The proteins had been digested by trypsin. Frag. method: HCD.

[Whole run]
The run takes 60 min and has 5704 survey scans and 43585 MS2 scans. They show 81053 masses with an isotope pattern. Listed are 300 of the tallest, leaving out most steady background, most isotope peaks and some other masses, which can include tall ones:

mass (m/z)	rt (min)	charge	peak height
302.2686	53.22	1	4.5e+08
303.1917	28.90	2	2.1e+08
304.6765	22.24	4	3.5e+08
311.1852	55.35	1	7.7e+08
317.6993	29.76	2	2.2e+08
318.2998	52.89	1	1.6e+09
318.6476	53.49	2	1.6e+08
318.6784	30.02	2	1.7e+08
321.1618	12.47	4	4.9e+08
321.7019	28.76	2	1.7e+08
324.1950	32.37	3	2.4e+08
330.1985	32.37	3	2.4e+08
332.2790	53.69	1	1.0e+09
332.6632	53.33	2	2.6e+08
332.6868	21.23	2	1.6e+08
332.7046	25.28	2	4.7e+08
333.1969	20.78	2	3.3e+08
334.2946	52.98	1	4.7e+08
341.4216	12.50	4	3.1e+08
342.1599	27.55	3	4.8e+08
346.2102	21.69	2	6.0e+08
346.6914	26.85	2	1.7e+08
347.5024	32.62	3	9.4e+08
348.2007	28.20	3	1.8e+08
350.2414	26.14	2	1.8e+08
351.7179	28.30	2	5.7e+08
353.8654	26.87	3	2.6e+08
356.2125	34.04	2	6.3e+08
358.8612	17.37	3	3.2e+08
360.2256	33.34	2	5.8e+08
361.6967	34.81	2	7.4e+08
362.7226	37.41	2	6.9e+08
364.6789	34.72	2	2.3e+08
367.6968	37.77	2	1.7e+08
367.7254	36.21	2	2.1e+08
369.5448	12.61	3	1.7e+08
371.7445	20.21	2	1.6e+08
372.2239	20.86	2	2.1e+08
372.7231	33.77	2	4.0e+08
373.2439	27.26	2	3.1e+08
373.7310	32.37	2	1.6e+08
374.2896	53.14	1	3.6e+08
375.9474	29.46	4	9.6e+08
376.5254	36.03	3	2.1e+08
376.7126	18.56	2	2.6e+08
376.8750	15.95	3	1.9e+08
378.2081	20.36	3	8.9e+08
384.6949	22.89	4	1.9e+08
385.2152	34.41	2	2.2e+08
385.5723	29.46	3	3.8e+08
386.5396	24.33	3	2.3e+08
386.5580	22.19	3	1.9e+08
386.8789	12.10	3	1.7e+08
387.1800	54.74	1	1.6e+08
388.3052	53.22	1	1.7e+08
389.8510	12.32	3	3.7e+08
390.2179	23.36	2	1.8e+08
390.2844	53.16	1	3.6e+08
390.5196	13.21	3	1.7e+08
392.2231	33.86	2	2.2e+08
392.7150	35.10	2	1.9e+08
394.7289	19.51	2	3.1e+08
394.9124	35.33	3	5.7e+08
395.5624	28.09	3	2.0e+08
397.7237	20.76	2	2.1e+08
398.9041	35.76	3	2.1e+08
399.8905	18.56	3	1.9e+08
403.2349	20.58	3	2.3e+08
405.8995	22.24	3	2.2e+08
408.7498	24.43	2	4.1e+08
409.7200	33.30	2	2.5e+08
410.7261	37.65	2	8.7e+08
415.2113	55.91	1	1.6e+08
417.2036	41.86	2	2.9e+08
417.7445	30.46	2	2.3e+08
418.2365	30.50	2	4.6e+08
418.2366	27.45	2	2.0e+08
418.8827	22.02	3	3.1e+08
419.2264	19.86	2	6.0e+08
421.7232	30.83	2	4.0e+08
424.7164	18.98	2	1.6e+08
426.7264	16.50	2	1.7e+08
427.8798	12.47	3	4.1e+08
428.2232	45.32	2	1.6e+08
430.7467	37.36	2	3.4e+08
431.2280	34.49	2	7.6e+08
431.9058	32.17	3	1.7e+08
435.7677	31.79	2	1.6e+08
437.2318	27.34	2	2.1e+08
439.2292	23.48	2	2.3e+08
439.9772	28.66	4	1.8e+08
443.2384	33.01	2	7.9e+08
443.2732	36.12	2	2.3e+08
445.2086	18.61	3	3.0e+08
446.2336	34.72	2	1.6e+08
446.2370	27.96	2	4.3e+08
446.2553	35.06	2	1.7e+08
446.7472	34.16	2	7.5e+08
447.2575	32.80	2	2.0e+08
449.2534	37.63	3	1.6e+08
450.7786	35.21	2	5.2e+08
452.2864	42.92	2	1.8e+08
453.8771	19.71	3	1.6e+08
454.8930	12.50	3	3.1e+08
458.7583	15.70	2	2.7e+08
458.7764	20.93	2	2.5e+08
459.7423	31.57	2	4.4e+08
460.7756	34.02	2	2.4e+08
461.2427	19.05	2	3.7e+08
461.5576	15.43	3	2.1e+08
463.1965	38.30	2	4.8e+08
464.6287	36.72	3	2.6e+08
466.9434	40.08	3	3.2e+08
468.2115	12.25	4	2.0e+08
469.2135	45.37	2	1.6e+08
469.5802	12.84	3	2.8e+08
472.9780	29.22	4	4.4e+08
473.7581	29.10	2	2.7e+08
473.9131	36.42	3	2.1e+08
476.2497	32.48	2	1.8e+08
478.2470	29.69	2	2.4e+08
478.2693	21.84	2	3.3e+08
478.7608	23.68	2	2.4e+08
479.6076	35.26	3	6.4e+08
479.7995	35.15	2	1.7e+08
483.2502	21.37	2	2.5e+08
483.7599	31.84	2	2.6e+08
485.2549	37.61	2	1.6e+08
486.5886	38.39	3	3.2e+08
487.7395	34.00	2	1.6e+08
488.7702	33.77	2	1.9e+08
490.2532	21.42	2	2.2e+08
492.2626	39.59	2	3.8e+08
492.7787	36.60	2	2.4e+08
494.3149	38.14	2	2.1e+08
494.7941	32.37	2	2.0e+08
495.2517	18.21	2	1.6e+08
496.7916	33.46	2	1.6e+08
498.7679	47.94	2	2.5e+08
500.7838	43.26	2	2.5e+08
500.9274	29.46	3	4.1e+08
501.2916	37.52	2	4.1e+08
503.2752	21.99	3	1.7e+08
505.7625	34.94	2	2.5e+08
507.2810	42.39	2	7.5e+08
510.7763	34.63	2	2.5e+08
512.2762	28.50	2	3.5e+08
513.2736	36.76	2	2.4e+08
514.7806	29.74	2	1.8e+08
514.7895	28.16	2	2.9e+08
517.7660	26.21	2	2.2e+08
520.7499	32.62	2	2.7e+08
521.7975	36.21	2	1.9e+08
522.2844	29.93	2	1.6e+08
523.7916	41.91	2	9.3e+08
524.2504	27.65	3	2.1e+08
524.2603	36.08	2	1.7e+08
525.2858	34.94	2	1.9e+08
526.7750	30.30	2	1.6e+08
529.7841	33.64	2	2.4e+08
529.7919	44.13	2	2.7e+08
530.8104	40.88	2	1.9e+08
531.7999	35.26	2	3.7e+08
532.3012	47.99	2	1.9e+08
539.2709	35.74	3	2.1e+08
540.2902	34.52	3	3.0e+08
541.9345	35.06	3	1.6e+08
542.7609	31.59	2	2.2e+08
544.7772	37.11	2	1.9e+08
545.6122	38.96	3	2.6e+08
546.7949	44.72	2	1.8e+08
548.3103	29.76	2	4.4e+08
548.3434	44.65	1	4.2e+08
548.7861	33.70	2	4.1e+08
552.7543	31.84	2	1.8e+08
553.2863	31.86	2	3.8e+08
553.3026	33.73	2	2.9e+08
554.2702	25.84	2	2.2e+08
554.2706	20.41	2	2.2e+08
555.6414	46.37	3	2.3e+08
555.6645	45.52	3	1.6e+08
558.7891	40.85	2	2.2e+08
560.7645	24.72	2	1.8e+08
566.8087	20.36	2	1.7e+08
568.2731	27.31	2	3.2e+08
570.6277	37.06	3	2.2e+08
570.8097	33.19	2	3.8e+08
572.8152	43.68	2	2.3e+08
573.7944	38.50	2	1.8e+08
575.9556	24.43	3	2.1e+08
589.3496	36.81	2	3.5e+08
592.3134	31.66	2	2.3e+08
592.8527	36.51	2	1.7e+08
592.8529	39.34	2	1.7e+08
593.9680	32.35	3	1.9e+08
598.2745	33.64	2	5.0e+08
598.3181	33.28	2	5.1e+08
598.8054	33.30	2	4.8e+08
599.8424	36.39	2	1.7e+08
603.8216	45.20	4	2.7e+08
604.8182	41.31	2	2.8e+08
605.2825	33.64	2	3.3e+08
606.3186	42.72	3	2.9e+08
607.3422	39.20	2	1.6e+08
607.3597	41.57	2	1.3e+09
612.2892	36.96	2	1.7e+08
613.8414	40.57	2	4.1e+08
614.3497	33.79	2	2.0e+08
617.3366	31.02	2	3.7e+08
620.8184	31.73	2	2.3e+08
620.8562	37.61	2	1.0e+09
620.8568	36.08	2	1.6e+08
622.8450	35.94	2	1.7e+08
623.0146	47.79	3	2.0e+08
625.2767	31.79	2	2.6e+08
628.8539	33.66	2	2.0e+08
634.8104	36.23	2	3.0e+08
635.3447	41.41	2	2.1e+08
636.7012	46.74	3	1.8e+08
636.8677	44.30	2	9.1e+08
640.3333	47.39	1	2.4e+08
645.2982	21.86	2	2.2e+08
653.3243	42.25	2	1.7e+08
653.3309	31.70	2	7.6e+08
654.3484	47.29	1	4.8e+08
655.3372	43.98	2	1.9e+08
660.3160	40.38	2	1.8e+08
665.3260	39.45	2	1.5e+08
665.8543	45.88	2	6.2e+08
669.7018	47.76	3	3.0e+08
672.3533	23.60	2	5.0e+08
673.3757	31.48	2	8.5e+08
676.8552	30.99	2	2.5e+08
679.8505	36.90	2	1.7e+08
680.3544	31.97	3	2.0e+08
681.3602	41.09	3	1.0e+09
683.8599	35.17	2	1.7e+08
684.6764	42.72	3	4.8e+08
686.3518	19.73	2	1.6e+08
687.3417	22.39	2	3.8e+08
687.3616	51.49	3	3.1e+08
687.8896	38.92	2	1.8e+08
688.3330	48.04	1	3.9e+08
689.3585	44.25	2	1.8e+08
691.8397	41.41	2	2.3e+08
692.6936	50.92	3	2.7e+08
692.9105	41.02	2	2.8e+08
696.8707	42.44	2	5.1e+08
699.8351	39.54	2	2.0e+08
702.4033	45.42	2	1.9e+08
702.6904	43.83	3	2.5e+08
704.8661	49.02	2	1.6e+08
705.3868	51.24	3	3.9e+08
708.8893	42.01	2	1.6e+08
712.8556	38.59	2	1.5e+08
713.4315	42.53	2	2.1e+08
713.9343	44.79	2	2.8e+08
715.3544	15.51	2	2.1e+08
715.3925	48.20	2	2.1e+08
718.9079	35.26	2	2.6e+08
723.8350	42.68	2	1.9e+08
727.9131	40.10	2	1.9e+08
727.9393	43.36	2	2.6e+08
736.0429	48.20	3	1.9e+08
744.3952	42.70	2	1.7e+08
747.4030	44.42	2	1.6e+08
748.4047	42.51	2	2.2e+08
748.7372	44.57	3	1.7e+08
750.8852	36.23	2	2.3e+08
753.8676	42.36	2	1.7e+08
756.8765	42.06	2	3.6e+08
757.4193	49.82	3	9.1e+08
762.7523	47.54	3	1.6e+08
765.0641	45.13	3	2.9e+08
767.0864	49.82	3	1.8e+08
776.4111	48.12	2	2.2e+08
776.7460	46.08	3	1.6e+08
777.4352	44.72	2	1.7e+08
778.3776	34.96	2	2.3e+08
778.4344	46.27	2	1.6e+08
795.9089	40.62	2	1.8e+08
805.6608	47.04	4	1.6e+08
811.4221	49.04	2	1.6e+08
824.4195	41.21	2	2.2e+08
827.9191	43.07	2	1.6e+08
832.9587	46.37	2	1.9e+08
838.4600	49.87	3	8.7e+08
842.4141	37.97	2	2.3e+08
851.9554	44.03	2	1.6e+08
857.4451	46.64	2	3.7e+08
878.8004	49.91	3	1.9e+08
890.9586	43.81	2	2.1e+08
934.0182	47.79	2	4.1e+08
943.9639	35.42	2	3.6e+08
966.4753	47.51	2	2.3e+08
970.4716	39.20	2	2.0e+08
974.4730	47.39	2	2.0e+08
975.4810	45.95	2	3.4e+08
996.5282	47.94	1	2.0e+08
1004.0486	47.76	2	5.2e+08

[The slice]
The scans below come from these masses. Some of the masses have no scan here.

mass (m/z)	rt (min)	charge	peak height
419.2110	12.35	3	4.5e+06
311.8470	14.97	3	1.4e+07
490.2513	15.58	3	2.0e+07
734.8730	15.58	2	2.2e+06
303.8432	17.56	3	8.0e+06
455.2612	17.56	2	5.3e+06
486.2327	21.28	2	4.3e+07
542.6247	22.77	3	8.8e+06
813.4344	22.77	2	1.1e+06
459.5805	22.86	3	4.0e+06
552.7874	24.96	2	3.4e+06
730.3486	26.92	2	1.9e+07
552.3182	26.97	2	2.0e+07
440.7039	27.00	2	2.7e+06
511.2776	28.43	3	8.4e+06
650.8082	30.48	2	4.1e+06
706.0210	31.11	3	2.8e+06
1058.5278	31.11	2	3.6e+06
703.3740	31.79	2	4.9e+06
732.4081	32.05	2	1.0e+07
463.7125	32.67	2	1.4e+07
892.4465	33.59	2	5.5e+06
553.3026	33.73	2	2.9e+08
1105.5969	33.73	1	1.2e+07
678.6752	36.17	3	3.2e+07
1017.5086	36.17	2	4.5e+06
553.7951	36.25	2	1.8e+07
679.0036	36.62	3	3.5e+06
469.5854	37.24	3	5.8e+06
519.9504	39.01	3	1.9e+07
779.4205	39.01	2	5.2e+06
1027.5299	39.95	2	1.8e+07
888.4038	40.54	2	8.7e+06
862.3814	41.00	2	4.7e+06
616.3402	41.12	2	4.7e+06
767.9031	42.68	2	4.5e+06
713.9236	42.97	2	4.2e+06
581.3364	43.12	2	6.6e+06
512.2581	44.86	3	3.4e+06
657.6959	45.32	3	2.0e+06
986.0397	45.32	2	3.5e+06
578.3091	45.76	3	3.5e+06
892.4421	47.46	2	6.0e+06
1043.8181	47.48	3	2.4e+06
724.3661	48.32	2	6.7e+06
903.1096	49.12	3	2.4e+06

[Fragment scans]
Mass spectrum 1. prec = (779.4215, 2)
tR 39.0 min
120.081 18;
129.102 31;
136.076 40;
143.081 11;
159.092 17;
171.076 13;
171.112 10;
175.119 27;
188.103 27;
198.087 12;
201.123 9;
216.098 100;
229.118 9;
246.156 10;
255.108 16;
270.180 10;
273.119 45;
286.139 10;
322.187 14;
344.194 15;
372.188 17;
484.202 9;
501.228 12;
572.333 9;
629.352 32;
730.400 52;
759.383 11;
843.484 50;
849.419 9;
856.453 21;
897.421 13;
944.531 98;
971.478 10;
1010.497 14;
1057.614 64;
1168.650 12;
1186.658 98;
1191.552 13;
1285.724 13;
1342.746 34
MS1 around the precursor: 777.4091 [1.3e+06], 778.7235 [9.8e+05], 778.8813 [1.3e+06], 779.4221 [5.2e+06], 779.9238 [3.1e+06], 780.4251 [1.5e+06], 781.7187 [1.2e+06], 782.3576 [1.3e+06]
Annotation: 175.12 y1, 322.19 y2, 572.33 y4, 629.35 y5, 730.40 y6, 843.48 y7, 944.53 y8, 1057.61 y9, 1186.66 y10, 1285.72 y11, 1342.75 y12, 216.10 b2, 273.12 b3, 372.19 b4, 501.23 b5, 1168.65 y10-H2O, 198.09 b2-H2O, 255.11 b3-H2O, 484.20 b5-NH3, 188.10 a2, 344.19 a4, 201.12 internal VE-CO, 229.12 internal VE, 286.14 internal GVE, 120.08 F immonium
Call: NTGVELTLTGHIFR
Probability correct: 99%
Alternative assignments: -

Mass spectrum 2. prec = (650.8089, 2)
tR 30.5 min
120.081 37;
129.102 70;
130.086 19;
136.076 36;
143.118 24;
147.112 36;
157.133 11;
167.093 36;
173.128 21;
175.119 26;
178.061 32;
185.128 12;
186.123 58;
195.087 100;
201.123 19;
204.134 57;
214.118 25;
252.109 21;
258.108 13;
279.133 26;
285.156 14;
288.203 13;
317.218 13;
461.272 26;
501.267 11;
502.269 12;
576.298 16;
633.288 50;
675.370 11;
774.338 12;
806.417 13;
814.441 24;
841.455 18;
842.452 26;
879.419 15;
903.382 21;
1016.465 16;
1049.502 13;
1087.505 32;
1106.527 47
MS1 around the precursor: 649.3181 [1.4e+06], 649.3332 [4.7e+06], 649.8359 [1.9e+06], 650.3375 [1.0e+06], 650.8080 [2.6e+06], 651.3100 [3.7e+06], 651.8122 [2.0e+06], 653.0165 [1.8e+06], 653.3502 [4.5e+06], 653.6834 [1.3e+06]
Annotation: 147.11 y1, 204.13 y2, 317.22 y3, 461.27 y5, 576.30 y6, 675.37 y7, 1049.50 y10, 1106.53 y11, 195.09 b2, 252.11 b3, 129.10 y1-H2O, 130.09 y1-NH3, 186.12 y2-H2O, 167.09 a2
Call: GHGGWMVDGSIGK
Probability correct: 99%
Alternative assignments: -

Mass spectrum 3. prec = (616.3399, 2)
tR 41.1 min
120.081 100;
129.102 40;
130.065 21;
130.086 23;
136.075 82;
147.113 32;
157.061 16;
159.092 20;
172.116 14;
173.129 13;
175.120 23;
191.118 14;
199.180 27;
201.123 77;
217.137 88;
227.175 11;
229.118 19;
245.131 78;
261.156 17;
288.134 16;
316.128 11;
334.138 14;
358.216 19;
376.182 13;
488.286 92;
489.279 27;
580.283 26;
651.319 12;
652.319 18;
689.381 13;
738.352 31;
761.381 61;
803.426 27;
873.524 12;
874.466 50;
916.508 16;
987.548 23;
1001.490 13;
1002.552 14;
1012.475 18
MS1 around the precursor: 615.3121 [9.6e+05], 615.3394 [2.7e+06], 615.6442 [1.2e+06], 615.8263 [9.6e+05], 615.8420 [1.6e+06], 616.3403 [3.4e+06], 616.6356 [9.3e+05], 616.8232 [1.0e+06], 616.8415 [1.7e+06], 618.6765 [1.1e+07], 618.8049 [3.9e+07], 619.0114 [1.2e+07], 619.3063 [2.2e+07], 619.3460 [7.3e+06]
Annotation: 147.11 y1, 488.29 y4, 761.38 y7, 874.47 y8, 987.55 y9, 245.13 b2, 358.22 b3, 129.10 y1-H2O, 130.09 y1-NH3, 217.14 a2, 199.18 internal LI-CO, 227.18 internal LI, 120.08 F immonium
Call: MLIIGSEPPFK
Probability correct: 99%
Alternative assignments: -

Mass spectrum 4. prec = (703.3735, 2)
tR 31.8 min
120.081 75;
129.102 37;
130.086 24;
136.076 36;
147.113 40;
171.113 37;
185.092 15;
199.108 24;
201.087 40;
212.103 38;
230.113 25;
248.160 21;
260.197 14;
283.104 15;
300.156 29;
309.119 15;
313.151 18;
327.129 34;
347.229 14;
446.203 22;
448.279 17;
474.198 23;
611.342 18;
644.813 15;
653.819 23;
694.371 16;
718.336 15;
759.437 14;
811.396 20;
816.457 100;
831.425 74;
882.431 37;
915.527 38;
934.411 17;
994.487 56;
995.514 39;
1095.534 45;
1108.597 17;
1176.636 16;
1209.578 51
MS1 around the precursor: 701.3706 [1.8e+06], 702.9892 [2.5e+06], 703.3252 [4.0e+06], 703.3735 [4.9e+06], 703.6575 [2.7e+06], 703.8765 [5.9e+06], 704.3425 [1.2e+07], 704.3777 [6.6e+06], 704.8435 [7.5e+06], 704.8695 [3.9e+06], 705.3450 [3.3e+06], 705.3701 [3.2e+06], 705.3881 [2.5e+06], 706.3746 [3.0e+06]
Annotation: 147.11 y1, 248.16 y2, 759.44 y8, 816.46 y9, 915.53 y10, 1176.64 y12, 230.11 b2, 129.10 y1-H2O, 130.09 y1-NH3, 212.10 b2-H2O, 327.13 b3-NH3, 474.20 b4-NH3, 694.37 parent-H2O++, 120.08 F immonium
Call: QTNFVGGGVNAITK
Probability correct: 90%
Alternative assignments: -

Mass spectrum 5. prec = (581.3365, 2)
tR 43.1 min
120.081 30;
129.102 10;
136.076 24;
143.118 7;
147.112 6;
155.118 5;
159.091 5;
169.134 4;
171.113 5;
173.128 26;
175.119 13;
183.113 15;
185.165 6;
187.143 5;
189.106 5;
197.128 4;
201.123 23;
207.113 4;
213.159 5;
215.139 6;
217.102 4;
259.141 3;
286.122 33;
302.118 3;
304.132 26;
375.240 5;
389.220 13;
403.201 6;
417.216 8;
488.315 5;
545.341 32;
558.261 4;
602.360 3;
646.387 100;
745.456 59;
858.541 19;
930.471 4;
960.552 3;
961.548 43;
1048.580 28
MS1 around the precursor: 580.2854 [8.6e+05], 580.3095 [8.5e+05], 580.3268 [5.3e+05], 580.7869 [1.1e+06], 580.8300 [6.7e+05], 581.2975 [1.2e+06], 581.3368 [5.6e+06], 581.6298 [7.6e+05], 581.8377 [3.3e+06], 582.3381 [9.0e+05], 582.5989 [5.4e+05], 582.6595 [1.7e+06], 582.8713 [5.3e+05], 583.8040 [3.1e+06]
Annotation: 175.12 y1, 488.32 y4, 545.34 y5, 646.39 y6, 745.46 y7, 858.54 y8, 961.55 y9, 1048.58 y10, 201.12 b2, 304.13 b3, 417.22 b4, 259.14 y2-NH3, 183.11 b2-H2O, 286.12 b3-H2O, 173.13 a2, 389.22 a4, 143.12 internal GL-CO, 171.11 internal GL, 185.17 internal LV-CO, 189.11 internal CL-CO, 213.16 internal LV, 217.10 internal CL, 403.20 internal SCLV
Call: LSCLVTGLVTR
Probability correct: 99%
Alternative assignments: -

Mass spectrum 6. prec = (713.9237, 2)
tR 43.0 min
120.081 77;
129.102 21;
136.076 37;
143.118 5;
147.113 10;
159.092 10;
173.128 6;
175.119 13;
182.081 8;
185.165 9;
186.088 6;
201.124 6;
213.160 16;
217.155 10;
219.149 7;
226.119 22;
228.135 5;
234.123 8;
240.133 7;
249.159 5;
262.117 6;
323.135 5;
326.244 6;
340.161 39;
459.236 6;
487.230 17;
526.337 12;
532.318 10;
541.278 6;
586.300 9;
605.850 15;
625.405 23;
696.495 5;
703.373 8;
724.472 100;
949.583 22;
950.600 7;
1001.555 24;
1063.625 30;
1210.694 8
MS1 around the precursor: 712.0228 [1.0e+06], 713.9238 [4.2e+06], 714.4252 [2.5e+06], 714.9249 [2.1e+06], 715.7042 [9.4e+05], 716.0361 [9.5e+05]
Annotation: 217.16 y2, 703.37 y6, 526.34 b5, 625.41 b6, 724.47 b7, 949.58 b9, 1063.63 b10, 532.32 b10++, 1210.69 b11, 605.85 b11++, 185.17 internal LV-CO, 186.09 internal GQ, 213.16 internal LV, 226.12 internal PQ, 234.12 internal NF-CO, 262.12 internal NF, 340.16 internal PQN, 487.23 internal PQNF, 586.30 internal PQNFV, 120.08 F immonium
Call: KGQLVVVPQNFVV
Probability correct: 99%
Alternative assignments: -

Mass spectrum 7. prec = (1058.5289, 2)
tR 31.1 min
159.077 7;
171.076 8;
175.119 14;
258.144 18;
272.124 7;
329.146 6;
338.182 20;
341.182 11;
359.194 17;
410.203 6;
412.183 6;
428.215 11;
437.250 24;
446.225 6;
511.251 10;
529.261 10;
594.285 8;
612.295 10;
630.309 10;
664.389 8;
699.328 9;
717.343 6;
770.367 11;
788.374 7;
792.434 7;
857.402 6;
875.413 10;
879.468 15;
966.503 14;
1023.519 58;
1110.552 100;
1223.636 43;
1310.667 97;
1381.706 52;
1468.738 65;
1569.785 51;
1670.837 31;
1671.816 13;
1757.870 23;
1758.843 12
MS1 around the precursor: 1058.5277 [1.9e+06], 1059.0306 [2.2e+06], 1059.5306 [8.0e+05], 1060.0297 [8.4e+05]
Annotation: 175.12 y1, 966.50 y8, 1023.52 y9, 1110.55 y10, 1757.87 y15, 258.14 b3, 359.19 b4, 341.18 b4-H2O
Call: LSGTC(cam)VFLQSGASWPRGHR
Probability correct: 90%
Alternative assignments: -

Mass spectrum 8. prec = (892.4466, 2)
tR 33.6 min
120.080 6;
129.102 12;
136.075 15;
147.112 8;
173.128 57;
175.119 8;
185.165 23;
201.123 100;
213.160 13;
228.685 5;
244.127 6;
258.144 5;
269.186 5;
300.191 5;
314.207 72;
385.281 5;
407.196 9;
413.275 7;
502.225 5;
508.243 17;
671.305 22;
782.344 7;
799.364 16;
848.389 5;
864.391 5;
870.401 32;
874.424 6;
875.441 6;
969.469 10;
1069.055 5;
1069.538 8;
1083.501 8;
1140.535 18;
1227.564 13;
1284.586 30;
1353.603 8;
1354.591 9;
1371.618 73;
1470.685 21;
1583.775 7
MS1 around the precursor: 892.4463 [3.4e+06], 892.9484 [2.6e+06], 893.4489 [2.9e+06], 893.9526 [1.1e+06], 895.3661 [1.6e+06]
Annotation: 147.11 y1, 407.20 y3, 508.24 y4, 671.31 y5, 799.36 y6, 870.40 y7, 969.47 y8, 1140.54 y10, 1227.56 y11, 1284.59 y12, 1371.62 y13, 1470.69 y14, 1583.78 y15, 201.12 b2, 314.21 b3, 413.28 b4, 129.10 y1-H2O, 258.14 y2-H2O, 782.34 y6-NH3, 1353.60 y13-H2O, 1354.59 y13-NH3, 173.13 a2, 385.28 a4, 185.17 internal VL-CO, 213.16 internal VL, 244.13 internal VSG, 300.19 internal LVS, 136.08 Y immonium
Call: TVLVSGSGNVAQYTMEK
Probability correct: 99%
Alternative assignments: -

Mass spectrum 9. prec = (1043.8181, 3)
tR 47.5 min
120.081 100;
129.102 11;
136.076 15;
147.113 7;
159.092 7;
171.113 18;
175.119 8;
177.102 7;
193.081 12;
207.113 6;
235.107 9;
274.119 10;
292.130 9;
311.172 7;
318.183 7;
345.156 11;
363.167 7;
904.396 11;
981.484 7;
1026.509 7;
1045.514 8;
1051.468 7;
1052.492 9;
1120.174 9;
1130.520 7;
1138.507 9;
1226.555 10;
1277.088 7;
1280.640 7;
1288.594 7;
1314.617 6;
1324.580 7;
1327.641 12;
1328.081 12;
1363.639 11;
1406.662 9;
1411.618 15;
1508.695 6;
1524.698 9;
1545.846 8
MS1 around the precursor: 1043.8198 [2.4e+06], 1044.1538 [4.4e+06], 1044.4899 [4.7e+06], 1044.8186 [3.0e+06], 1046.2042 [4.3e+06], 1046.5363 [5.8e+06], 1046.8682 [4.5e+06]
Annotation: 193.08 y2, 904.40 y9, 1051.47 y10, 1138.51 y11, 1324.58 y12, 1411.62 y13, 1524.70 y14, 1226.56 y23++, 1277.09 y24++, 1406.66 y27++, 1508.70 y29++, 171.11 b2, 318.18 b3, 207.11 internal FS-CO, 235.11 internal FS, 274.12 internal SW, 292.13 internal GFS, 363.17 internal GFSA, 120.08 F immonium, 136.08 Y immonium, 159.09 W immonium
Call: IGFSATTGAEYAAHEVLSWSFHSELSGTSS
Probability correct: 90%
Alternative assignments: -

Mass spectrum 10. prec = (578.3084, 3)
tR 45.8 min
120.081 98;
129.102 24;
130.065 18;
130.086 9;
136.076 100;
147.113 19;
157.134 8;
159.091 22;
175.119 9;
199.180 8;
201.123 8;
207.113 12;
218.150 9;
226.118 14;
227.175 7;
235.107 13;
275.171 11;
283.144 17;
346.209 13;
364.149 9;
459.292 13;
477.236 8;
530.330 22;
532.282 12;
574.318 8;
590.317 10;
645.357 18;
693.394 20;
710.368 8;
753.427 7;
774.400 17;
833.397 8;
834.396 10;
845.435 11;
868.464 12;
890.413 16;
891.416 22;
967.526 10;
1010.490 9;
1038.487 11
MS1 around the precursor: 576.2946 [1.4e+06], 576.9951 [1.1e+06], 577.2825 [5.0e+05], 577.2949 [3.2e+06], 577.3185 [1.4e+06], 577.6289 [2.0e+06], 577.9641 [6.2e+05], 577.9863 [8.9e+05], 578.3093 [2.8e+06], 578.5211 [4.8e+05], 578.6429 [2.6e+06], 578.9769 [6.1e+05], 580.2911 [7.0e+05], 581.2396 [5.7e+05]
Annotation: 147.11 y1, 218.15 y2, 574.32 y5, 645.36 y6, 774.40 y7, 845.44 y8, 235.11 b2, 364.15 b3, 477.24 b4, 590.32 b5, 129.10 y1-H2O, 130.09 y1-NH3, 201.12 y2-NH3, 207.11 a2, 136.08 Y immonium
Call: YAEILLNAAEALNEAK
Probability correct: 99%
Alternative assignments: -

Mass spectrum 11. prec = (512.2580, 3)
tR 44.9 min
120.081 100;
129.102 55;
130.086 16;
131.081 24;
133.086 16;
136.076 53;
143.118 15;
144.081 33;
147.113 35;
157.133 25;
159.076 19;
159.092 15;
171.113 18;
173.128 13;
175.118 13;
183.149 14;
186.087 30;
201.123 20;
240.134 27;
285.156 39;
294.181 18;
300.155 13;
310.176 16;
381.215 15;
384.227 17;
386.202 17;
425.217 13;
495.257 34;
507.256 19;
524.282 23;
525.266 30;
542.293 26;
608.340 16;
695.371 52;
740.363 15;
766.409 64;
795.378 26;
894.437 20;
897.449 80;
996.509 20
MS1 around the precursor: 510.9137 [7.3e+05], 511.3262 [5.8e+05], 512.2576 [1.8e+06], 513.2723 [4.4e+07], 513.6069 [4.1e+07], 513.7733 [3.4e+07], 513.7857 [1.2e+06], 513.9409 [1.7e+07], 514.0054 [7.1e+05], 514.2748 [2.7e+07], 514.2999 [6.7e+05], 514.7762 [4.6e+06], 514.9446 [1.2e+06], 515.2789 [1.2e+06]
Annotation: 147.11 y1, 294.18 y2, 425.22 y3, 740.36 y6, 129.10 y1-H2O, 130.09 y1-NH3, 120.08 F immonium
Call: KTFDVGFDLSMFK
Probability correct: 85%
Alternative assignments: -

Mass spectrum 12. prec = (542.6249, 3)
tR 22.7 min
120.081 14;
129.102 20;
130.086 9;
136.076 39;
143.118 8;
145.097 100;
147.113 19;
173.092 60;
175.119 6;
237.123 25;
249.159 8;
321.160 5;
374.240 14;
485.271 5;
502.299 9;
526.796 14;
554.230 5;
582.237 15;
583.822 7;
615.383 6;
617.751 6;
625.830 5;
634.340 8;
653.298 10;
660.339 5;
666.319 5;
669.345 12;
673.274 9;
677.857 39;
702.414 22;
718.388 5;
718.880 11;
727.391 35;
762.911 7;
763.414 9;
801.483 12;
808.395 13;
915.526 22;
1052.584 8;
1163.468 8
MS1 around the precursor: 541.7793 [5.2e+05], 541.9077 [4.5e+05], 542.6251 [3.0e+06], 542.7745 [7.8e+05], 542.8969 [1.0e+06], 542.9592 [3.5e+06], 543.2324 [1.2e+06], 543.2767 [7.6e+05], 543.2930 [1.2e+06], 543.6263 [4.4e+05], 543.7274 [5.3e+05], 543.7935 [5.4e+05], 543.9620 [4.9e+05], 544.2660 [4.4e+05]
Annotation: 147.11 y1, 374.24 y4, 502.30 y5, 615.38 y6, 702.41 y7, 801.48 y8, 915.53 y9, 1052.58 y10, 526.80 y10++, 583.82 y11++, 634.34 y12++, 677.86 y13++, 727.39 y14++, 762.91 y15++, 173.09 b2, 129.10 y1-H2O, 130.09 y1-NH3, 485.27 y5-NH3, 625.83 y12-NH3++, 669.35 y13-NH3++, 718.39 y14-H2O++, 718.88 y14-NH3++, 145.10 a2, 763.41 y15++ iso1
Call: TAVSTNHNVSIQGGLK
Probability correct: 99%
Alternative assignments: -

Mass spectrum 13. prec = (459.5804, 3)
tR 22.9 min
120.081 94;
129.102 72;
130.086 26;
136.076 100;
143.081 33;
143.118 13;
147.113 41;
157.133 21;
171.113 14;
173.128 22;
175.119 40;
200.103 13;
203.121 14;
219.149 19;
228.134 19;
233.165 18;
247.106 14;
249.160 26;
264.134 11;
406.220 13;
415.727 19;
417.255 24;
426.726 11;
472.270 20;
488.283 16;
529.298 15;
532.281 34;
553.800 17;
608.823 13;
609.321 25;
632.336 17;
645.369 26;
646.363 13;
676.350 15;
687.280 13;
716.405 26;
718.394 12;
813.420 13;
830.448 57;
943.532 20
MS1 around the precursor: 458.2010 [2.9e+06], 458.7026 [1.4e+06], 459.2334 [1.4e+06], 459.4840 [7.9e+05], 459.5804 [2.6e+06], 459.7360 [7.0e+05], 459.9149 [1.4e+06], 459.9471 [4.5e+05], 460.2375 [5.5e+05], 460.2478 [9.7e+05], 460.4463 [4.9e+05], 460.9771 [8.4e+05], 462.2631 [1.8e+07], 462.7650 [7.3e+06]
Annotation: 175.12 y1, 417.26 y3, 532.28 y4, 645.37 y5, 716.41 y6, 830.45 y7, 415.73 y7++, 943.53 y8, 472.27 y8++, 553.80 y9++, 143.08 b2, 813.42 y7-NH3, 608.82 y10-H2O++, 609.32 y10-NH3++, 200.10 internal AQ, 228.13 internal IN, 136.08 Y immonium
Call: AAQYINAIDKNR
Probability correct: 99%
Alternative assignments: -

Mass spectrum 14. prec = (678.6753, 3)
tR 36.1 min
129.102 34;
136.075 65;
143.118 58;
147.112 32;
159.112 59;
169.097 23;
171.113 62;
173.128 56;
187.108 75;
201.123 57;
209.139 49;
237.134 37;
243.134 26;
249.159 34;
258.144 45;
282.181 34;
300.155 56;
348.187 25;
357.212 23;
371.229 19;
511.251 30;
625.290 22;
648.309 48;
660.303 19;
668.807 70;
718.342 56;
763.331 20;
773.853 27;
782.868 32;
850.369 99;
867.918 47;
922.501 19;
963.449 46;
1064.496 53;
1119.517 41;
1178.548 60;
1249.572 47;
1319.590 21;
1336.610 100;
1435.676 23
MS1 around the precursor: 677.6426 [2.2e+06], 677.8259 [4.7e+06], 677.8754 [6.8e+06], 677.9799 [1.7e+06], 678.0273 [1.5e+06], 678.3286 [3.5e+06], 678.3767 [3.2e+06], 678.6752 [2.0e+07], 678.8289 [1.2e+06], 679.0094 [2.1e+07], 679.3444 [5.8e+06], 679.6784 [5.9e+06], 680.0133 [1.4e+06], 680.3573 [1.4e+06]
Annotation: 147.11 y1, 348.19 y3, 511.25 y4, 648.31 y5, 763.33 y6, 850.37 y7, 963.45 y8, 1064.50 y9, 1178.55 y10, 1249.57 y11, 625.29 y11++, 1336.61 y12, 668.81 y12++, 1435.68 y13, 718.34 y13++, 782.87 y14++, 867.92 y16++, 187.11 b2, 357.21 b4, 129.10 y1-H2O, 1319.59 y12-NH3, 660.30 y12-NH3++, 773.85 y14-H2O++, 169.10 b2-H2O, 282.18 b3-H2O, 159.11 a2, 143.12 internal LG-CO, 171.11 internal LG, 173.13 internal SL-CO, 201.12 internal SL, 243.13 internal LE, 258.14 internal SLG, 300.16 internal GLE, 371.23 internal SLGL, 136.08 Y immonium
Call: VSLGLEVSANTLSDHYNSK
Probability correct: 99%
Alternative assignments: -

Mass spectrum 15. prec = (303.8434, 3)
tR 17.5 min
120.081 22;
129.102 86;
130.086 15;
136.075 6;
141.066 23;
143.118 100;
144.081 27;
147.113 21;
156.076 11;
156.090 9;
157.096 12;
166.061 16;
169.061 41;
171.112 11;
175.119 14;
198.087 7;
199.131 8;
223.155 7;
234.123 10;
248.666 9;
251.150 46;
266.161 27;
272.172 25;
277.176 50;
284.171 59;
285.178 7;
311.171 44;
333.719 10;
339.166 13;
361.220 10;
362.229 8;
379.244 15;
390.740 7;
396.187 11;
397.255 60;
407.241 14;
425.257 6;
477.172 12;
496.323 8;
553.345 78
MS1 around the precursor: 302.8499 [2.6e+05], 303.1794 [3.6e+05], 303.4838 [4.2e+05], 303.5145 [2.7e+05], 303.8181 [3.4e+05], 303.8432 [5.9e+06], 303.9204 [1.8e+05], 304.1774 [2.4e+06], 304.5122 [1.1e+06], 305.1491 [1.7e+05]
Annotation: 147.11 y1, 284.17 y2, 397.26 y3, 199.13 y3++, 496.32 y4, 248.67 y4++, 553.35 y5, 277.18 y5++, 333.72 y6++, 362.23 y7++, 390.74 y8++, 129.10 y1-H2O, 130.09 y1-NH3, 266.16 y2-H2O, 379.24 y3-H2O, 169.06 b2-H2O, 339.17 b4-H2O, 396.19 b5-H2O, 143.12 internal GI-CO, 157.10 internal GV, 171.11 internal GI, 223.16 internal IH-CO, 251.15 internal IH, 407.24 internal GVIH
Call: EGGIGVIHK
Probability correct: 99%
Alternative assignments: -

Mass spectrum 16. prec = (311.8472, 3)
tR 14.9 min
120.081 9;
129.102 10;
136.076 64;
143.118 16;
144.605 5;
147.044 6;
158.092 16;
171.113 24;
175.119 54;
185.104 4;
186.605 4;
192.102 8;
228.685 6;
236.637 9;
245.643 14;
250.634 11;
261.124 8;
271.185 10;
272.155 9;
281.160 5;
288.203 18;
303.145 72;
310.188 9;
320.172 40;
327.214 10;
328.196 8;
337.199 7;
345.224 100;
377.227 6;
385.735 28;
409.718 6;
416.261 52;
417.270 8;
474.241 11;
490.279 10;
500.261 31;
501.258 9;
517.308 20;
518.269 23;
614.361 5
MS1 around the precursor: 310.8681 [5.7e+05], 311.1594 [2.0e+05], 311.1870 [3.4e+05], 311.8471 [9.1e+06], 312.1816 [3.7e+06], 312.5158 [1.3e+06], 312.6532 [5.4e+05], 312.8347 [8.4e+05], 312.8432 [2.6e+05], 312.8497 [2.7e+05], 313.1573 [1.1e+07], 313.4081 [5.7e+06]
Annotation: 175.12 y1, 288.20 y2, 144.61 y2++, 345.22 y3, 416.26 y4, 518.27 b4, 158.09 y1-NH3, 328.20 y3-NH3, 337.20 b3-H2O, 500.26 b4-H2O, 250.63 b4-H2O++, 327.21 a3, 490.28 a4, 143.12 internal GL-CO, 171.11 internal GL, 261.12 internal PY, 136.08 Y immonium
Call: TRPYAGLR
Probability correct: 75%
Alternative assignments: -

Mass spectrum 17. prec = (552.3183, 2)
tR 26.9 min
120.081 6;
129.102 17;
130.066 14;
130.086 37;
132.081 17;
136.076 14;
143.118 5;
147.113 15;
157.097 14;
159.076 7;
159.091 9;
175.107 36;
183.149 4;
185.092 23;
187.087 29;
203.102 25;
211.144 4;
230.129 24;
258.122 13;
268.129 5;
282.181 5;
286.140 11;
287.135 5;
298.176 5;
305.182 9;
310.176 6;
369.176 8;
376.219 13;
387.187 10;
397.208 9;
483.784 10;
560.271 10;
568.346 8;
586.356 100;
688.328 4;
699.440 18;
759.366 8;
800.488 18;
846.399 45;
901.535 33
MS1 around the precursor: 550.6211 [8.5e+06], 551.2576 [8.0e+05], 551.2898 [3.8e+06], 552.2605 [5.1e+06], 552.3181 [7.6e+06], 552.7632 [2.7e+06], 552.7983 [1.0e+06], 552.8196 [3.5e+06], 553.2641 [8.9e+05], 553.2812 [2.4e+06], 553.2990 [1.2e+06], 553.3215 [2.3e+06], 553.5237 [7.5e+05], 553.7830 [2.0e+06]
Annotation: 147.11 y1, 305.18 y3, 376.22 y4, 586.36 y6, 699.44 y7, 800.49 y8, 901.54 y9, 203.10 b2, 129.10 y1-H2O, 130.09 y1-NH3, 568.35 y6-H2O, 185.09 b2-H2O, 286.14 b3-H2O, 387.19 b4-H2O, 175.11 a2, 159.08 internal GT, 183.15 internal IP-CO, 211.14 internal IP, 282.18 internal PLA
Call: TTTTIPLAGTK
Probability correct: 99%
Alternative assignments: -

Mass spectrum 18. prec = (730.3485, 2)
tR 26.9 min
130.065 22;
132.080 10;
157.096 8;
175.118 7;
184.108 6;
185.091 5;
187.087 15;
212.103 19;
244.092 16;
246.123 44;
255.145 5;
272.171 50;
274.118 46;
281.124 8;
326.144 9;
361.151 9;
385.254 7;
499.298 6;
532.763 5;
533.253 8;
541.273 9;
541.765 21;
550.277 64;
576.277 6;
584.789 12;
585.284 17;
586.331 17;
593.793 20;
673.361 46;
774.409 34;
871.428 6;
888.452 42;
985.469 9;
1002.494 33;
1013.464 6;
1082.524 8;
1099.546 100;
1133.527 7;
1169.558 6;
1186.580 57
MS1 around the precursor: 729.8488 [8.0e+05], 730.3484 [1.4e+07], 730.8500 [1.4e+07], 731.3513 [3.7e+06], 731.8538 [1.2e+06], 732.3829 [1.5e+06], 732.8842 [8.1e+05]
Annotation: 175.12 y1, 272.17 y2, 385.25 y3, 499.30 y4, 586.33 y5, 673.36 y6, 774.41 y7, 888.45 y8, 1002.49 y9, 1099.55 y10, 550.28 y10++, 1186.58 y11, 593.79 y11++, 274.12 b2, 361.15 b3, 255.15 y2-NH3, 871.43 y8-NH3, 985.47 y9-NH3, 1082.52 y10-NH3, 541.27 y10-H2O++, 541.77 y10-NH3++, 1169.56 y11-NH3, 584.79 y11-H2O++, 585.28 y11-NH3++, 246.12 a2, 157.10 internal SP-CO, 184.11 internal PN-CO, 185.09 internal SP, 212.10 internal PN, 326.14 internal PNN
Call: SWSPNNTSSNIPR
Probability correct: 99%
Alternative assignments: -

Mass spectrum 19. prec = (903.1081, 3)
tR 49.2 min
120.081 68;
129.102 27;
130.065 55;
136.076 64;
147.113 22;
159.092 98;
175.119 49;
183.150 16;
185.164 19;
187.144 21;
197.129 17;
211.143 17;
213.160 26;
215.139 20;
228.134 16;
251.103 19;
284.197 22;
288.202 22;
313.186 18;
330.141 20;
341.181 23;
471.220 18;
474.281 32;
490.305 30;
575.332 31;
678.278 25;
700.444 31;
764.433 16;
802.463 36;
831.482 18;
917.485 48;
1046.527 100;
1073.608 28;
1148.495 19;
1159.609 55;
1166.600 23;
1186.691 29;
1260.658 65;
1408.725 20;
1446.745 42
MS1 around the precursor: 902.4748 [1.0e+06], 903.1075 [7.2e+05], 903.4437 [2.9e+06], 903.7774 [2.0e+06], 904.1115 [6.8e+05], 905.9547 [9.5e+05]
Annotation: 175.12 y1, 288.20 y2, 474.28 y3, 575.33 y4, 802.46 y6, 917.49 y7, 1046.53 y8, 1159.61 y9, 1260.66 y10, 1446.75 y11, 330.14 b3, 678.28 b6, 1148.50 b10, 187.14 internal TI-CO, 197.13 internal TI-H2O, 215.14 internal TI, 228.13 internal LN, 471.22 internal LNQD, 136.08 Y immonium, 159.09 W immonium
Call: NSQANYLNQDIWTIEDNLTWLR
Probability correct: 99%
Alternative assignments: -

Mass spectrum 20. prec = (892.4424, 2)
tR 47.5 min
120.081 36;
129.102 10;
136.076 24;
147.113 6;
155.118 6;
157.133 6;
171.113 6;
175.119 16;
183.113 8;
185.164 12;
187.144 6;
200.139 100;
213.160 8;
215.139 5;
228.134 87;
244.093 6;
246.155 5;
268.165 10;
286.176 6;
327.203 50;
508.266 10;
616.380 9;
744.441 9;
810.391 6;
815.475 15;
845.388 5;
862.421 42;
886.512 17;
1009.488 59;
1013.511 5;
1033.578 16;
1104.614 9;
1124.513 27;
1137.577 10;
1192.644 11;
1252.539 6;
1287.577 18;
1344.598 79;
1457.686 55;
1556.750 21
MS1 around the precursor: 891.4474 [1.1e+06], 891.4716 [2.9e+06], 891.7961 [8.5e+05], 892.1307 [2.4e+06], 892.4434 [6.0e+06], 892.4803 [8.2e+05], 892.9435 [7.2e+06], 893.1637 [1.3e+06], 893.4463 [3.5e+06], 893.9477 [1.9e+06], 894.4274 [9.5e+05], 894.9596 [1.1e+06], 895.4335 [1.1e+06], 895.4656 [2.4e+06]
Annotation: 175.12 y1, 508.27 y3, 862.42 y6, 1009.49 y7, 1124.51 y8, 1287.58 y9, 1344.60 y10, 1457.69 y11, 1556.75 y12, 228.13 b2, 327.20 b3, 845.39 y6-NH3, 200.14 a2, 171.11 internal LG, 185.16 internal IV-CO, 213.16 internal IV, 120.08 F immonium, 136.08 Y immonium
Call: NIVLGYDFPQEWFR
Probability correct: 99%
Alternative assignments: -

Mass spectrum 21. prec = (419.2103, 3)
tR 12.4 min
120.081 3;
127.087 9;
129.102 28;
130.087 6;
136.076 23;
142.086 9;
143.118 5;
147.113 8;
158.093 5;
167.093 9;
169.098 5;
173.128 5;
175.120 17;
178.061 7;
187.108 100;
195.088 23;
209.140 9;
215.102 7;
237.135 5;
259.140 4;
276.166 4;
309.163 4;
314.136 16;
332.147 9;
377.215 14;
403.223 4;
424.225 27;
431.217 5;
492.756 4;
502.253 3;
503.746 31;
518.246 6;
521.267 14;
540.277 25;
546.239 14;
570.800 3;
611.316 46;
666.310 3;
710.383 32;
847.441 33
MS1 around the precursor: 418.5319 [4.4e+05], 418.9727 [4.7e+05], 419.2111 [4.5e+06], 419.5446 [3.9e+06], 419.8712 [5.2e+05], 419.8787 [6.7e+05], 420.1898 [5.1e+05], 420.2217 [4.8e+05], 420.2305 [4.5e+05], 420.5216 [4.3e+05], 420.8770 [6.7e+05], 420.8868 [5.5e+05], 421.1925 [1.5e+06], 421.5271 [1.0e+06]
Annotation: 175.12 y1, 276.17 y2, 377.22 y3, 540.28 y4, 611.32 y5, 710.38 y6, 847.44 y7, 424.23 y7++, 492.76 y8++, 521.27 y9++, 570.80 y10++, 215.10 b2, 546.24 b5, 158.09 y1-NH3, 259.14 y2-NH3, 187.11 a2, 518.25 a5, 167.09 internal GH-CO, 195.09 internal GH, 209.14 internal HV-CO, 237.14 internal HV, 332.15 internal GHH, 431.22 internal VGHH, 136.08 Y immonium
Call: DVGHHVAYTTR
Probability correct: 99%
Alternative assignments: -

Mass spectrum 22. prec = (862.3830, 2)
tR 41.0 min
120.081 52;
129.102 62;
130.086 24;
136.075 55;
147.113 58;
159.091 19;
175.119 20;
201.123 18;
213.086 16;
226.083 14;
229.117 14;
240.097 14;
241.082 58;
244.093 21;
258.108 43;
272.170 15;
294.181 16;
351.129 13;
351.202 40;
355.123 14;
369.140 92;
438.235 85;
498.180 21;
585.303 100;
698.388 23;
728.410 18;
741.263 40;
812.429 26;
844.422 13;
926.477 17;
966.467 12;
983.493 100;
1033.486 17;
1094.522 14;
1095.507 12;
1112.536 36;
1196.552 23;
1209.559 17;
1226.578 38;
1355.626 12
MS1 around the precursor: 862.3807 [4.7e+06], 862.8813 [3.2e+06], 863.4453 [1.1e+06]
Annotation: 147.11 y1, 294.18 y2, 351.20 y3, 438.24 y4, 585.30 y5, 698.39 y6, 812.43 y7, 926.48 y8, 983.49 y9, 1112.54 y10, 1226.58 y11, 1355.63 y12, 241.08 b2, 369.14 b3, 498.18 b4, 741.26 b6, 129.10 y1-H2O, 130.09 y1-NH3, 966.47 y9-NH3, 1094.52 y10-H2O, 1095.51 y10-NH3, 1209.56 y11-NH3, 351.13 b3-H2O, 213.09 a2, 226.08 internal EN-H2O, 240.10 internal EQ-H2O, 244.09 internal EN, 258.11 internal EQ, 120.08 F immonium
Call: (pyro)-QEQENEGNNIFSGFK
Probability correct: 99%
Alternative assignments: -

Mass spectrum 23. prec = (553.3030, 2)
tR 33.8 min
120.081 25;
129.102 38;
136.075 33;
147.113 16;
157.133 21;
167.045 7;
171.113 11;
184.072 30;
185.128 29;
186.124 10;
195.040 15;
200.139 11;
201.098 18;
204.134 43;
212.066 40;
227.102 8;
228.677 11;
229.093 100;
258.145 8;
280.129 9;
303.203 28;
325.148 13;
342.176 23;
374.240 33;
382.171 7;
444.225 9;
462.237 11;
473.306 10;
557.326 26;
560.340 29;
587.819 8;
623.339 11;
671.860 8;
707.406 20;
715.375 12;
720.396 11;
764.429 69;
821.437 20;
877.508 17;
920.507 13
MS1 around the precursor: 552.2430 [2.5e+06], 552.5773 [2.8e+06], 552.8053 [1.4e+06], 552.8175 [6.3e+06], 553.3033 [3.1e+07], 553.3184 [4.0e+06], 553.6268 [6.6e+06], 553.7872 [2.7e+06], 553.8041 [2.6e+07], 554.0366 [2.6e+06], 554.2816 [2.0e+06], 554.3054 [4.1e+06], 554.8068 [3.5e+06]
Annotation: 147.11 y1, 204.13 y2, 303.20 y3, 374.24 y4, 473.31 y5, 560.34 y6, 707.41 y7, 764.43 y8, 877.51 y9, 229.09 b2, 342.18 b3, 129.10 y1-H2O, 186.12 y2-H2O, 212.07 b2-NH3, 325.15 b3-NH3, 382.17 b4-NH3, 201.10 a2, 171.11 internal LG, 258.15 internal SVA, 120.08 F immonium
Call: NNLGFSVAVGK
Probability correct: 99%
Alternative assignments: -

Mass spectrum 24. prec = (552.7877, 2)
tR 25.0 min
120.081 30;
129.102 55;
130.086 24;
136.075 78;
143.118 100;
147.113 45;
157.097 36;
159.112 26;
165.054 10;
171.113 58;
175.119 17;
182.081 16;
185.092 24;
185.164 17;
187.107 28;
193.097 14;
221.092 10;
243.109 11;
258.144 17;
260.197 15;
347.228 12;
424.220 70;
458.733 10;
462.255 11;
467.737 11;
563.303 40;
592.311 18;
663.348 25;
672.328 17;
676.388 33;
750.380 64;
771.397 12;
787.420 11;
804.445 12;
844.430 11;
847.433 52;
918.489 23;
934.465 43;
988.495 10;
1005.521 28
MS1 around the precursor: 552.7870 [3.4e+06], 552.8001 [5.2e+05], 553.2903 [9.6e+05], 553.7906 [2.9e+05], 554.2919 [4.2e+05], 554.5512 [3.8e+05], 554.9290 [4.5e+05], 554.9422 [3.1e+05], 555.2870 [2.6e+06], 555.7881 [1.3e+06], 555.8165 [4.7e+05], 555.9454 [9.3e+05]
Annotation: 147.11 y1, 260.20 y2, 592.31 y5, 663.35 y6, 750.38 y7, 847.43 y8, 424.22 y8++, 934.47 y9, 467.74 y9++, 171.11 b2, 258.14 b3, 129.10 y1-H2O, 130.09 y1-NH3, 458.73 y9-H2O++, 143.12 a2, 157.10 internal SP-CO, 159.11 internal VS-CO, 185.09 internal SP, 187.11 internal VS
Call: AVSPSASNMLK
Probability correct: 99%
Alternative assignments: -

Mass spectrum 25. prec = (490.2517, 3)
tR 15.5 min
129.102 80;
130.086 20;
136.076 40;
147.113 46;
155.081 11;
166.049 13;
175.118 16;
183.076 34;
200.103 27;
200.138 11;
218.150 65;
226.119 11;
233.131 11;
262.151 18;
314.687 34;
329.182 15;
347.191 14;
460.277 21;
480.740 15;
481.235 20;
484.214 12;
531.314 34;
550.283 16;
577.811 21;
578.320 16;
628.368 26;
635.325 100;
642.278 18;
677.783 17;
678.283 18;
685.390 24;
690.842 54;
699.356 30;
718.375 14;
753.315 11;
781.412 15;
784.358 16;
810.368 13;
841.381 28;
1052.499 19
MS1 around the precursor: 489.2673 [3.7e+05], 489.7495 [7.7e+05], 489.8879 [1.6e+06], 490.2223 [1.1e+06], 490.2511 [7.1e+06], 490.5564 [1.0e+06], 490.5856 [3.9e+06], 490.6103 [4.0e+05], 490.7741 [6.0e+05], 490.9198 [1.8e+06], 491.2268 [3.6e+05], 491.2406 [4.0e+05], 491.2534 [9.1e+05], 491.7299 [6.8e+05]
Annotation: 147.11 y1, 218.15 y2, 347.19 y3, 460.28 y4, 531.31 y5, 628.37 y6, 314.69 y6++, 685.39 y7, 577.81 y11++, 635.33 y12++, 699.36 y13++, 200.10 b2, 784.36 b7, 841.38 b8, 129.10 y1-H2O, 130.09 y1-NH3, 200.14 y2-H2O, 329.18 y3-H2O, 690.84 y13-NH3++, 183.08 b2-NH3, 155.08 internal GP, 226.12 internal GPA
Call: AQDRPSEGPALEAK
Probability correct: 99%
Alternative assignments: -

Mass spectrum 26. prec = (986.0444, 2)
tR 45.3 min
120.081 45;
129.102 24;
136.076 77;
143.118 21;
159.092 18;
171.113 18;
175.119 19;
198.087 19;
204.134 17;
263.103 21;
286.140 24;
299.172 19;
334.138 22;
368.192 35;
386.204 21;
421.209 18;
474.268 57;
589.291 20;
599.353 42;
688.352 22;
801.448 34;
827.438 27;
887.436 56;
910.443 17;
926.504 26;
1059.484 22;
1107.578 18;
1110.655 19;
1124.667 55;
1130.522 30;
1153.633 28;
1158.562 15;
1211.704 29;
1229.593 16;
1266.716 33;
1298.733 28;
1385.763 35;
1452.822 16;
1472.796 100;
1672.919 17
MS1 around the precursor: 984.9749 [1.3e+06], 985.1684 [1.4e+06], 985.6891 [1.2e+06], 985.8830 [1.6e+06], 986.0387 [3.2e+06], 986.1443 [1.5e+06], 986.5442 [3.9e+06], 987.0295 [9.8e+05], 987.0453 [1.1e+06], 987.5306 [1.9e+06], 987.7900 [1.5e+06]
Annotation: 175.12 y1, 474.27 y4, 589.29 y5, 801.45 y7, 1124.67 y10, 1211.70 y11, 1298.73 y12, 171.11 b2, 299.17 b3, 386.20 b4, 368.19 b4-H2O, 143.12 a2, 286.14 internal DGI
Call: GLQSLNGSSPLILVDGIER via the M+3 peak
Probability correct: 95%
Alternative assignments: -

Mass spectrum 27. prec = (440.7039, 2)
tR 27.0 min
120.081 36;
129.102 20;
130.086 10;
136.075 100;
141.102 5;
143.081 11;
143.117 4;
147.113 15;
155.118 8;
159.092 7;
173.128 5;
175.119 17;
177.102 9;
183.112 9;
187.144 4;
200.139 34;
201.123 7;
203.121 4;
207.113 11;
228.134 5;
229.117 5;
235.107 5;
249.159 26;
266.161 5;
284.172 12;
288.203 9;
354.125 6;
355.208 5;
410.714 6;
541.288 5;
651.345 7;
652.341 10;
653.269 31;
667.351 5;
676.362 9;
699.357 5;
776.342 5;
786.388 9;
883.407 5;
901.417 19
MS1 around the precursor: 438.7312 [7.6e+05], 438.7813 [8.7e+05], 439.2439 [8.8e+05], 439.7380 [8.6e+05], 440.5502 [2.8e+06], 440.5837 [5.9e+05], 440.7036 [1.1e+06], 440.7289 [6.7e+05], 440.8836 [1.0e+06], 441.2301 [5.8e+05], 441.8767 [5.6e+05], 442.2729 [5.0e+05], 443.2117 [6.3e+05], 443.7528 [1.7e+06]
Annotation: none
Call: no confident match

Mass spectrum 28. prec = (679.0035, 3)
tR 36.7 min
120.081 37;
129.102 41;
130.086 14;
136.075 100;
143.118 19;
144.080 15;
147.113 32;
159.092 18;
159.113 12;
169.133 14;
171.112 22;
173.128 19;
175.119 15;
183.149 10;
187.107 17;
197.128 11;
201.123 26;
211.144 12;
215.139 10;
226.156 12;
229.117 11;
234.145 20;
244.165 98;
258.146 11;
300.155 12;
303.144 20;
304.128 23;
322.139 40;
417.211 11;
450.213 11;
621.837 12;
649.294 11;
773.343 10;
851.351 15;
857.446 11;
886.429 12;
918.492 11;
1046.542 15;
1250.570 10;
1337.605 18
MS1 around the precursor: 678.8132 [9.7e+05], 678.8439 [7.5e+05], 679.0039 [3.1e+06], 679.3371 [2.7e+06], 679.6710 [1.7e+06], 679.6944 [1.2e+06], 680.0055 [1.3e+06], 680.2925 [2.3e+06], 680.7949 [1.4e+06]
Relative to scan 14, the neutral mass is about 0.98 Da heavier. Shared peaks include that scan's b2 and y1. Shifted by that mass: scan 14's y5 to 649.29, y7 to 851.35, y11 to 1250.57, y12 to 1337.61.
Annotation: 147.11 y1, 234.15 y2, 649.29 y5, 851.35 y7, 1250.57 y11, 1337.61 y12, 187.11 b2, 129.10 y1-H2O, 130.09 y1-NH3, 159.11 a2, 258.15 internal SLG, 300.16 internal GLE, 136.08 Y immonium
Call: VSLGLEVSANTLSDHYN(deam)SK
Probability correct: 85%
Alternative assignments: -

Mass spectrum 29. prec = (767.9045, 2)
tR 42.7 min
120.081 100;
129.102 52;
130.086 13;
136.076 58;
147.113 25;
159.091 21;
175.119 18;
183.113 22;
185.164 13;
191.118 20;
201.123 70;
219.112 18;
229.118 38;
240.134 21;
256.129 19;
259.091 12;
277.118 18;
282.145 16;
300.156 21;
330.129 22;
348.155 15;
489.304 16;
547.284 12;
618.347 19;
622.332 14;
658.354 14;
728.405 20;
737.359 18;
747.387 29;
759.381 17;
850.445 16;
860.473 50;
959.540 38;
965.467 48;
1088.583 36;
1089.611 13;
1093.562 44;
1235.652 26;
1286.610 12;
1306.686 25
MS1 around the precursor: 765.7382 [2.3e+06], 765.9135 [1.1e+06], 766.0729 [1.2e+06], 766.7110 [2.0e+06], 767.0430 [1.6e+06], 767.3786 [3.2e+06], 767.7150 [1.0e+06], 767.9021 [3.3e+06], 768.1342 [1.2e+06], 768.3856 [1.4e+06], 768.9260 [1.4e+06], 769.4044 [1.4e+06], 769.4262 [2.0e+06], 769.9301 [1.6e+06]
Annotation: 147.11 y1, 489.30 y5, 618.35 y6, 747.39 y7, 860.47 y8, 959.54 y9, 1088.58 y10, 1235.65 y11, 1306.69 y12, 229.12 b2, 300.16 b3, 129.10 y1-H2O, 130.09 y1-NH3, 282.15 b3-H2O, 201.12 a2, 191.12 internal AF-CO, 219.11 internal AF, 259.09 internal EE, 277.12 internal FE, 348.16 internal AFE, 120.08 F immonium
Call: EVAFEVLEEGTALK
Probability correct: 99%
Alternative assignments: -

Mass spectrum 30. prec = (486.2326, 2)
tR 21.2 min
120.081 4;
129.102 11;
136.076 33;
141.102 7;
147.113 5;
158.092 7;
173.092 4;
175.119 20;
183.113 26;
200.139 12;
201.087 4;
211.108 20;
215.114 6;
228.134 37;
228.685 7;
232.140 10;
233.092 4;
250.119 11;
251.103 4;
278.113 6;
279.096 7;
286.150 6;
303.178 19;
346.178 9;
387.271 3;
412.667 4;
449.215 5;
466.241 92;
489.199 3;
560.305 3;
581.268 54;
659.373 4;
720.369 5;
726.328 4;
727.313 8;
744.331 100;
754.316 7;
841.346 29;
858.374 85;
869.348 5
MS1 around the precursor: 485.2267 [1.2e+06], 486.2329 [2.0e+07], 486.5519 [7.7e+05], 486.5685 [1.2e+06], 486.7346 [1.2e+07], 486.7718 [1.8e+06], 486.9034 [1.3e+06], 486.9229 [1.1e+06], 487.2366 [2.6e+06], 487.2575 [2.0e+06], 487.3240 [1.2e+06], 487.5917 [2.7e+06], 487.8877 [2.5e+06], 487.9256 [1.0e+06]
Annotation: 175.12 y1, 232.14 y2, 303.18 y3, 466.24 y4, 581.27 y5, 744.33 y6, 858.37 y7, 228.13 b2, 158.09 y1-NH3, 215.11 y2-NH3, 286.15 y3-NH3, 449.22 y4-NH3, 726.33 y6-H2O, 841.35 y7-NH3, 211.11 b2-NH3, 489.20 b4-NH3, 200.14 a2, 250.12 internal NY-CO, 251.10 internal YD-CO, 278.11 internal NY, 279.10 internal YD, 136.08 Y immonium
Call: INYDYAGR
Probability correct: 99%
Alternative assignments: -

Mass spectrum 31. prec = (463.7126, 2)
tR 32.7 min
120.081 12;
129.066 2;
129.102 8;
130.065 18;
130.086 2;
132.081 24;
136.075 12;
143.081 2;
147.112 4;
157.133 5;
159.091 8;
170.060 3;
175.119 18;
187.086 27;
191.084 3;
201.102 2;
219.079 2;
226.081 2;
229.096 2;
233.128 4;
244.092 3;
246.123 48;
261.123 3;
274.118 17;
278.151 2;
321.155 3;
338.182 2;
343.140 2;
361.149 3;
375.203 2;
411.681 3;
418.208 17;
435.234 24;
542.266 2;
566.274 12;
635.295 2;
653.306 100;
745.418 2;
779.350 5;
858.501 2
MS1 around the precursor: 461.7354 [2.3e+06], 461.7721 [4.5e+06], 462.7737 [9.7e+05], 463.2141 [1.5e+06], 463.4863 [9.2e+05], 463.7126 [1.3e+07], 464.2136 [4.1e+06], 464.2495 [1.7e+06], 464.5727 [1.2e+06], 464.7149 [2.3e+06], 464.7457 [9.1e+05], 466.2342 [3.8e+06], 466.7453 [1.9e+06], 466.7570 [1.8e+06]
Annotation: 175.12 y1, 338.18 y2, 435.23 y3, 566.27 y4, 653.31 y5, 274.12 b2, 361.15 b3, 321.16 y2-NH3, 418.21 y3-NH3, 635.30 y5-H2O, 411.68 y6-NH3++, 343.14 b3-H2O, 246.12 a2, 191.08 internal SM-CO, 219.08 internal SM, 233.13 internal PY-CO, 261.12 internal PY, 136.08 Y immonium, 159.09 W immonium
Call: SWSMPYR
Probability correct: 99%
Alternative assignments: -

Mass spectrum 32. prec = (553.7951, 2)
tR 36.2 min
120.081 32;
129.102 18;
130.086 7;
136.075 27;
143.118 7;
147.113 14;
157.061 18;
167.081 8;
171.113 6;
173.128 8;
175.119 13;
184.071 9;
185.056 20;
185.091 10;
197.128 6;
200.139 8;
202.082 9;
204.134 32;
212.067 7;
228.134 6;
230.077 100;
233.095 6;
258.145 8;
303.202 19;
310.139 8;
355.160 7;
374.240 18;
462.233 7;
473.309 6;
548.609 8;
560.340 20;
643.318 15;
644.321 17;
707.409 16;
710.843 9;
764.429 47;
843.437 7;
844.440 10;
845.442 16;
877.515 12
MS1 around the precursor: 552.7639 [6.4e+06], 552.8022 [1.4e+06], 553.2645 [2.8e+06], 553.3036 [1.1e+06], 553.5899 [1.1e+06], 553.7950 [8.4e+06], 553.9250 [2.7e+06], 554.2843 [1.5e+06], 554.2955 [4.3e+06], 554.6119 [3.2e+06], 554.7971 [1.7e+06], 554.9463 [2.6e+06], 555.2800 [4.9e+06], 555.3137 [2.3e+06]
Against scan 23, the neutral mass is about 0.98 Da heavier. Shared peaks include that scan's y2, y3, y4, y5, y6, y7, y8 and y9. Moved by the same mass: scan 23's b2 to 230.08.
Annotation: 147.11 y1, 204.13 y2, 303.20 y3, 374.24 y4, 473.31 y5, 560.34 y6, 707.41 y7, 764.43 y8, 877.52 y9, 230.08 b2, 129.10 y1-H2O, 130.09 y1-NH3, 212.07 b2-H2O, 202.08 a2, 143.12 internal LG-CO, 171.11 internal LG, 200.14 internal NL-CO, 228.13 internal NL, 258.15 internal SVA, 120.08 F immonium
Call: N(deam)NLGFSVAVGK
Probability correct: 60%
Alternative assignments: NN(deam)LGFSVAVGK [40%]
Positional isomers that this scan does not fully resolve.

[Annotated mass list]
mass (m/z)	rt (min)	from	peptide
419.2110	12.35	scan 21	DVGHHVAYTTR
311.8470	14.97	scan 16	TRPYAGLR (uncertain)
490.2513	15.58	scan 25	AQDRPSEGPALEAK
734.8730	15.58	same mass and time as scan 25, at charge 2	AQDRPSEGPALEAK
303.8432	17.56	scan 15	EGGIGVIHK
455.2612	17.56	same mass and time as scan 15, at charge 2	EGGIGVIHK
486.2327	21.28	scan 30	INYDYAGR
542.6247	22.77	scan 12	TAVSTNHNVSIQGGLK
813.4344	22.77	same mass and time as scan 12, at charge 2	TAVSTNHNVSIQGGLK
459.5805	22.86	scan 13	AAQYINAIDKNR
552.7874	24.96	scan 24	AVSPSASNMLK
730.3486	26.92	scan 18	SWSPNNTSSNIPR
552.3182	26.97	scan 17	TTTTIPLAGTK
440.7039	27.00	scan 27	not assigned
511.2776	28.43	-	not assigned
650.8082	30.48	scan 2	GHGGWMVDGSIGK
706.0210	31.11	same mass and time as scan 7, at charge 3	LSGTC(cam)VFLQSGASWPRGHR
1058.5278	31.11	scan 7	LSGTC(cam)VFLQSGASWPRGHR
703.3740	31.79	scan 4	QTNFVGGGVNAITK
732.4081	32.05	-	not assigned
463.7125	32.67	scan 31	SWSMPYR
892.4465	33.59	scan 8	TVLVSGSGNVAQYTMEK
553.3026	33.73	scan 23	NNLGFSVAVGK
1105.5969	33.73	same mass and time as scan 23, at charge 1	NNLGFSVAVGK
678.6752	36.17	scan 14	VSLGLEVSANTLSDHYNSK
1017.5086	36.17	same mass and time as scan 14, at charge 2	VSLGLEVSANTLSDHYNSK
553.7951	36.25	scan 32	N(deam)NLGFSVAVGK (site uncertain)
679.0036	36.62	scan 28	VSLGLEVSANTLSDHYN(deam)SK
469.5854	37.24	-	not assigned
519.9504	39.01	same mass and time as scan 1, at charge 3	NTGVELTLTGHIFR
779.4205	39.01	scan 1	NTGVELTLTGHIFR
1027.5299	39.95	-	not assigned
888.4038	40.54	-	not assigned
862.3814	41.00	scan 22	(pyro)-QEQENEGNNIFSGFK
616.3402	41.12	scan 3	MLIIGSEPPFK
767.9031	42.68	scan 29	EVAFEVLEEGTALK
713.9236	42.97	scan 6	KGQLVVVPQNFVV
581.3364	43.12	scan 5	LSCLVTGLVTR
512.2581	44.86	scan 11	KTFDVGFDLSMFK
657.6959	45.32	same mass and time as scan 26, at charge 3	GLQSLNGSSPLILVDGIER via the M+3 peak
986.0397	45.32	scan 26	GLQSLNGSSPLILVDGIER via the M+3 peak
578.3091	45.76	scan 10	YAEILLNAAEALNEAK
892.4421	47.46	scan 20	NIVLGYDFPQEWFR
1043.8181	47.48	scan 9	IGFSATTGAEYAAHEVLSWSFHSELSGTSS
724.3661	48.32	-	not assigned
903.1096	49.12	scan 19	NSQANYLNQDIWTIEDNLTWLR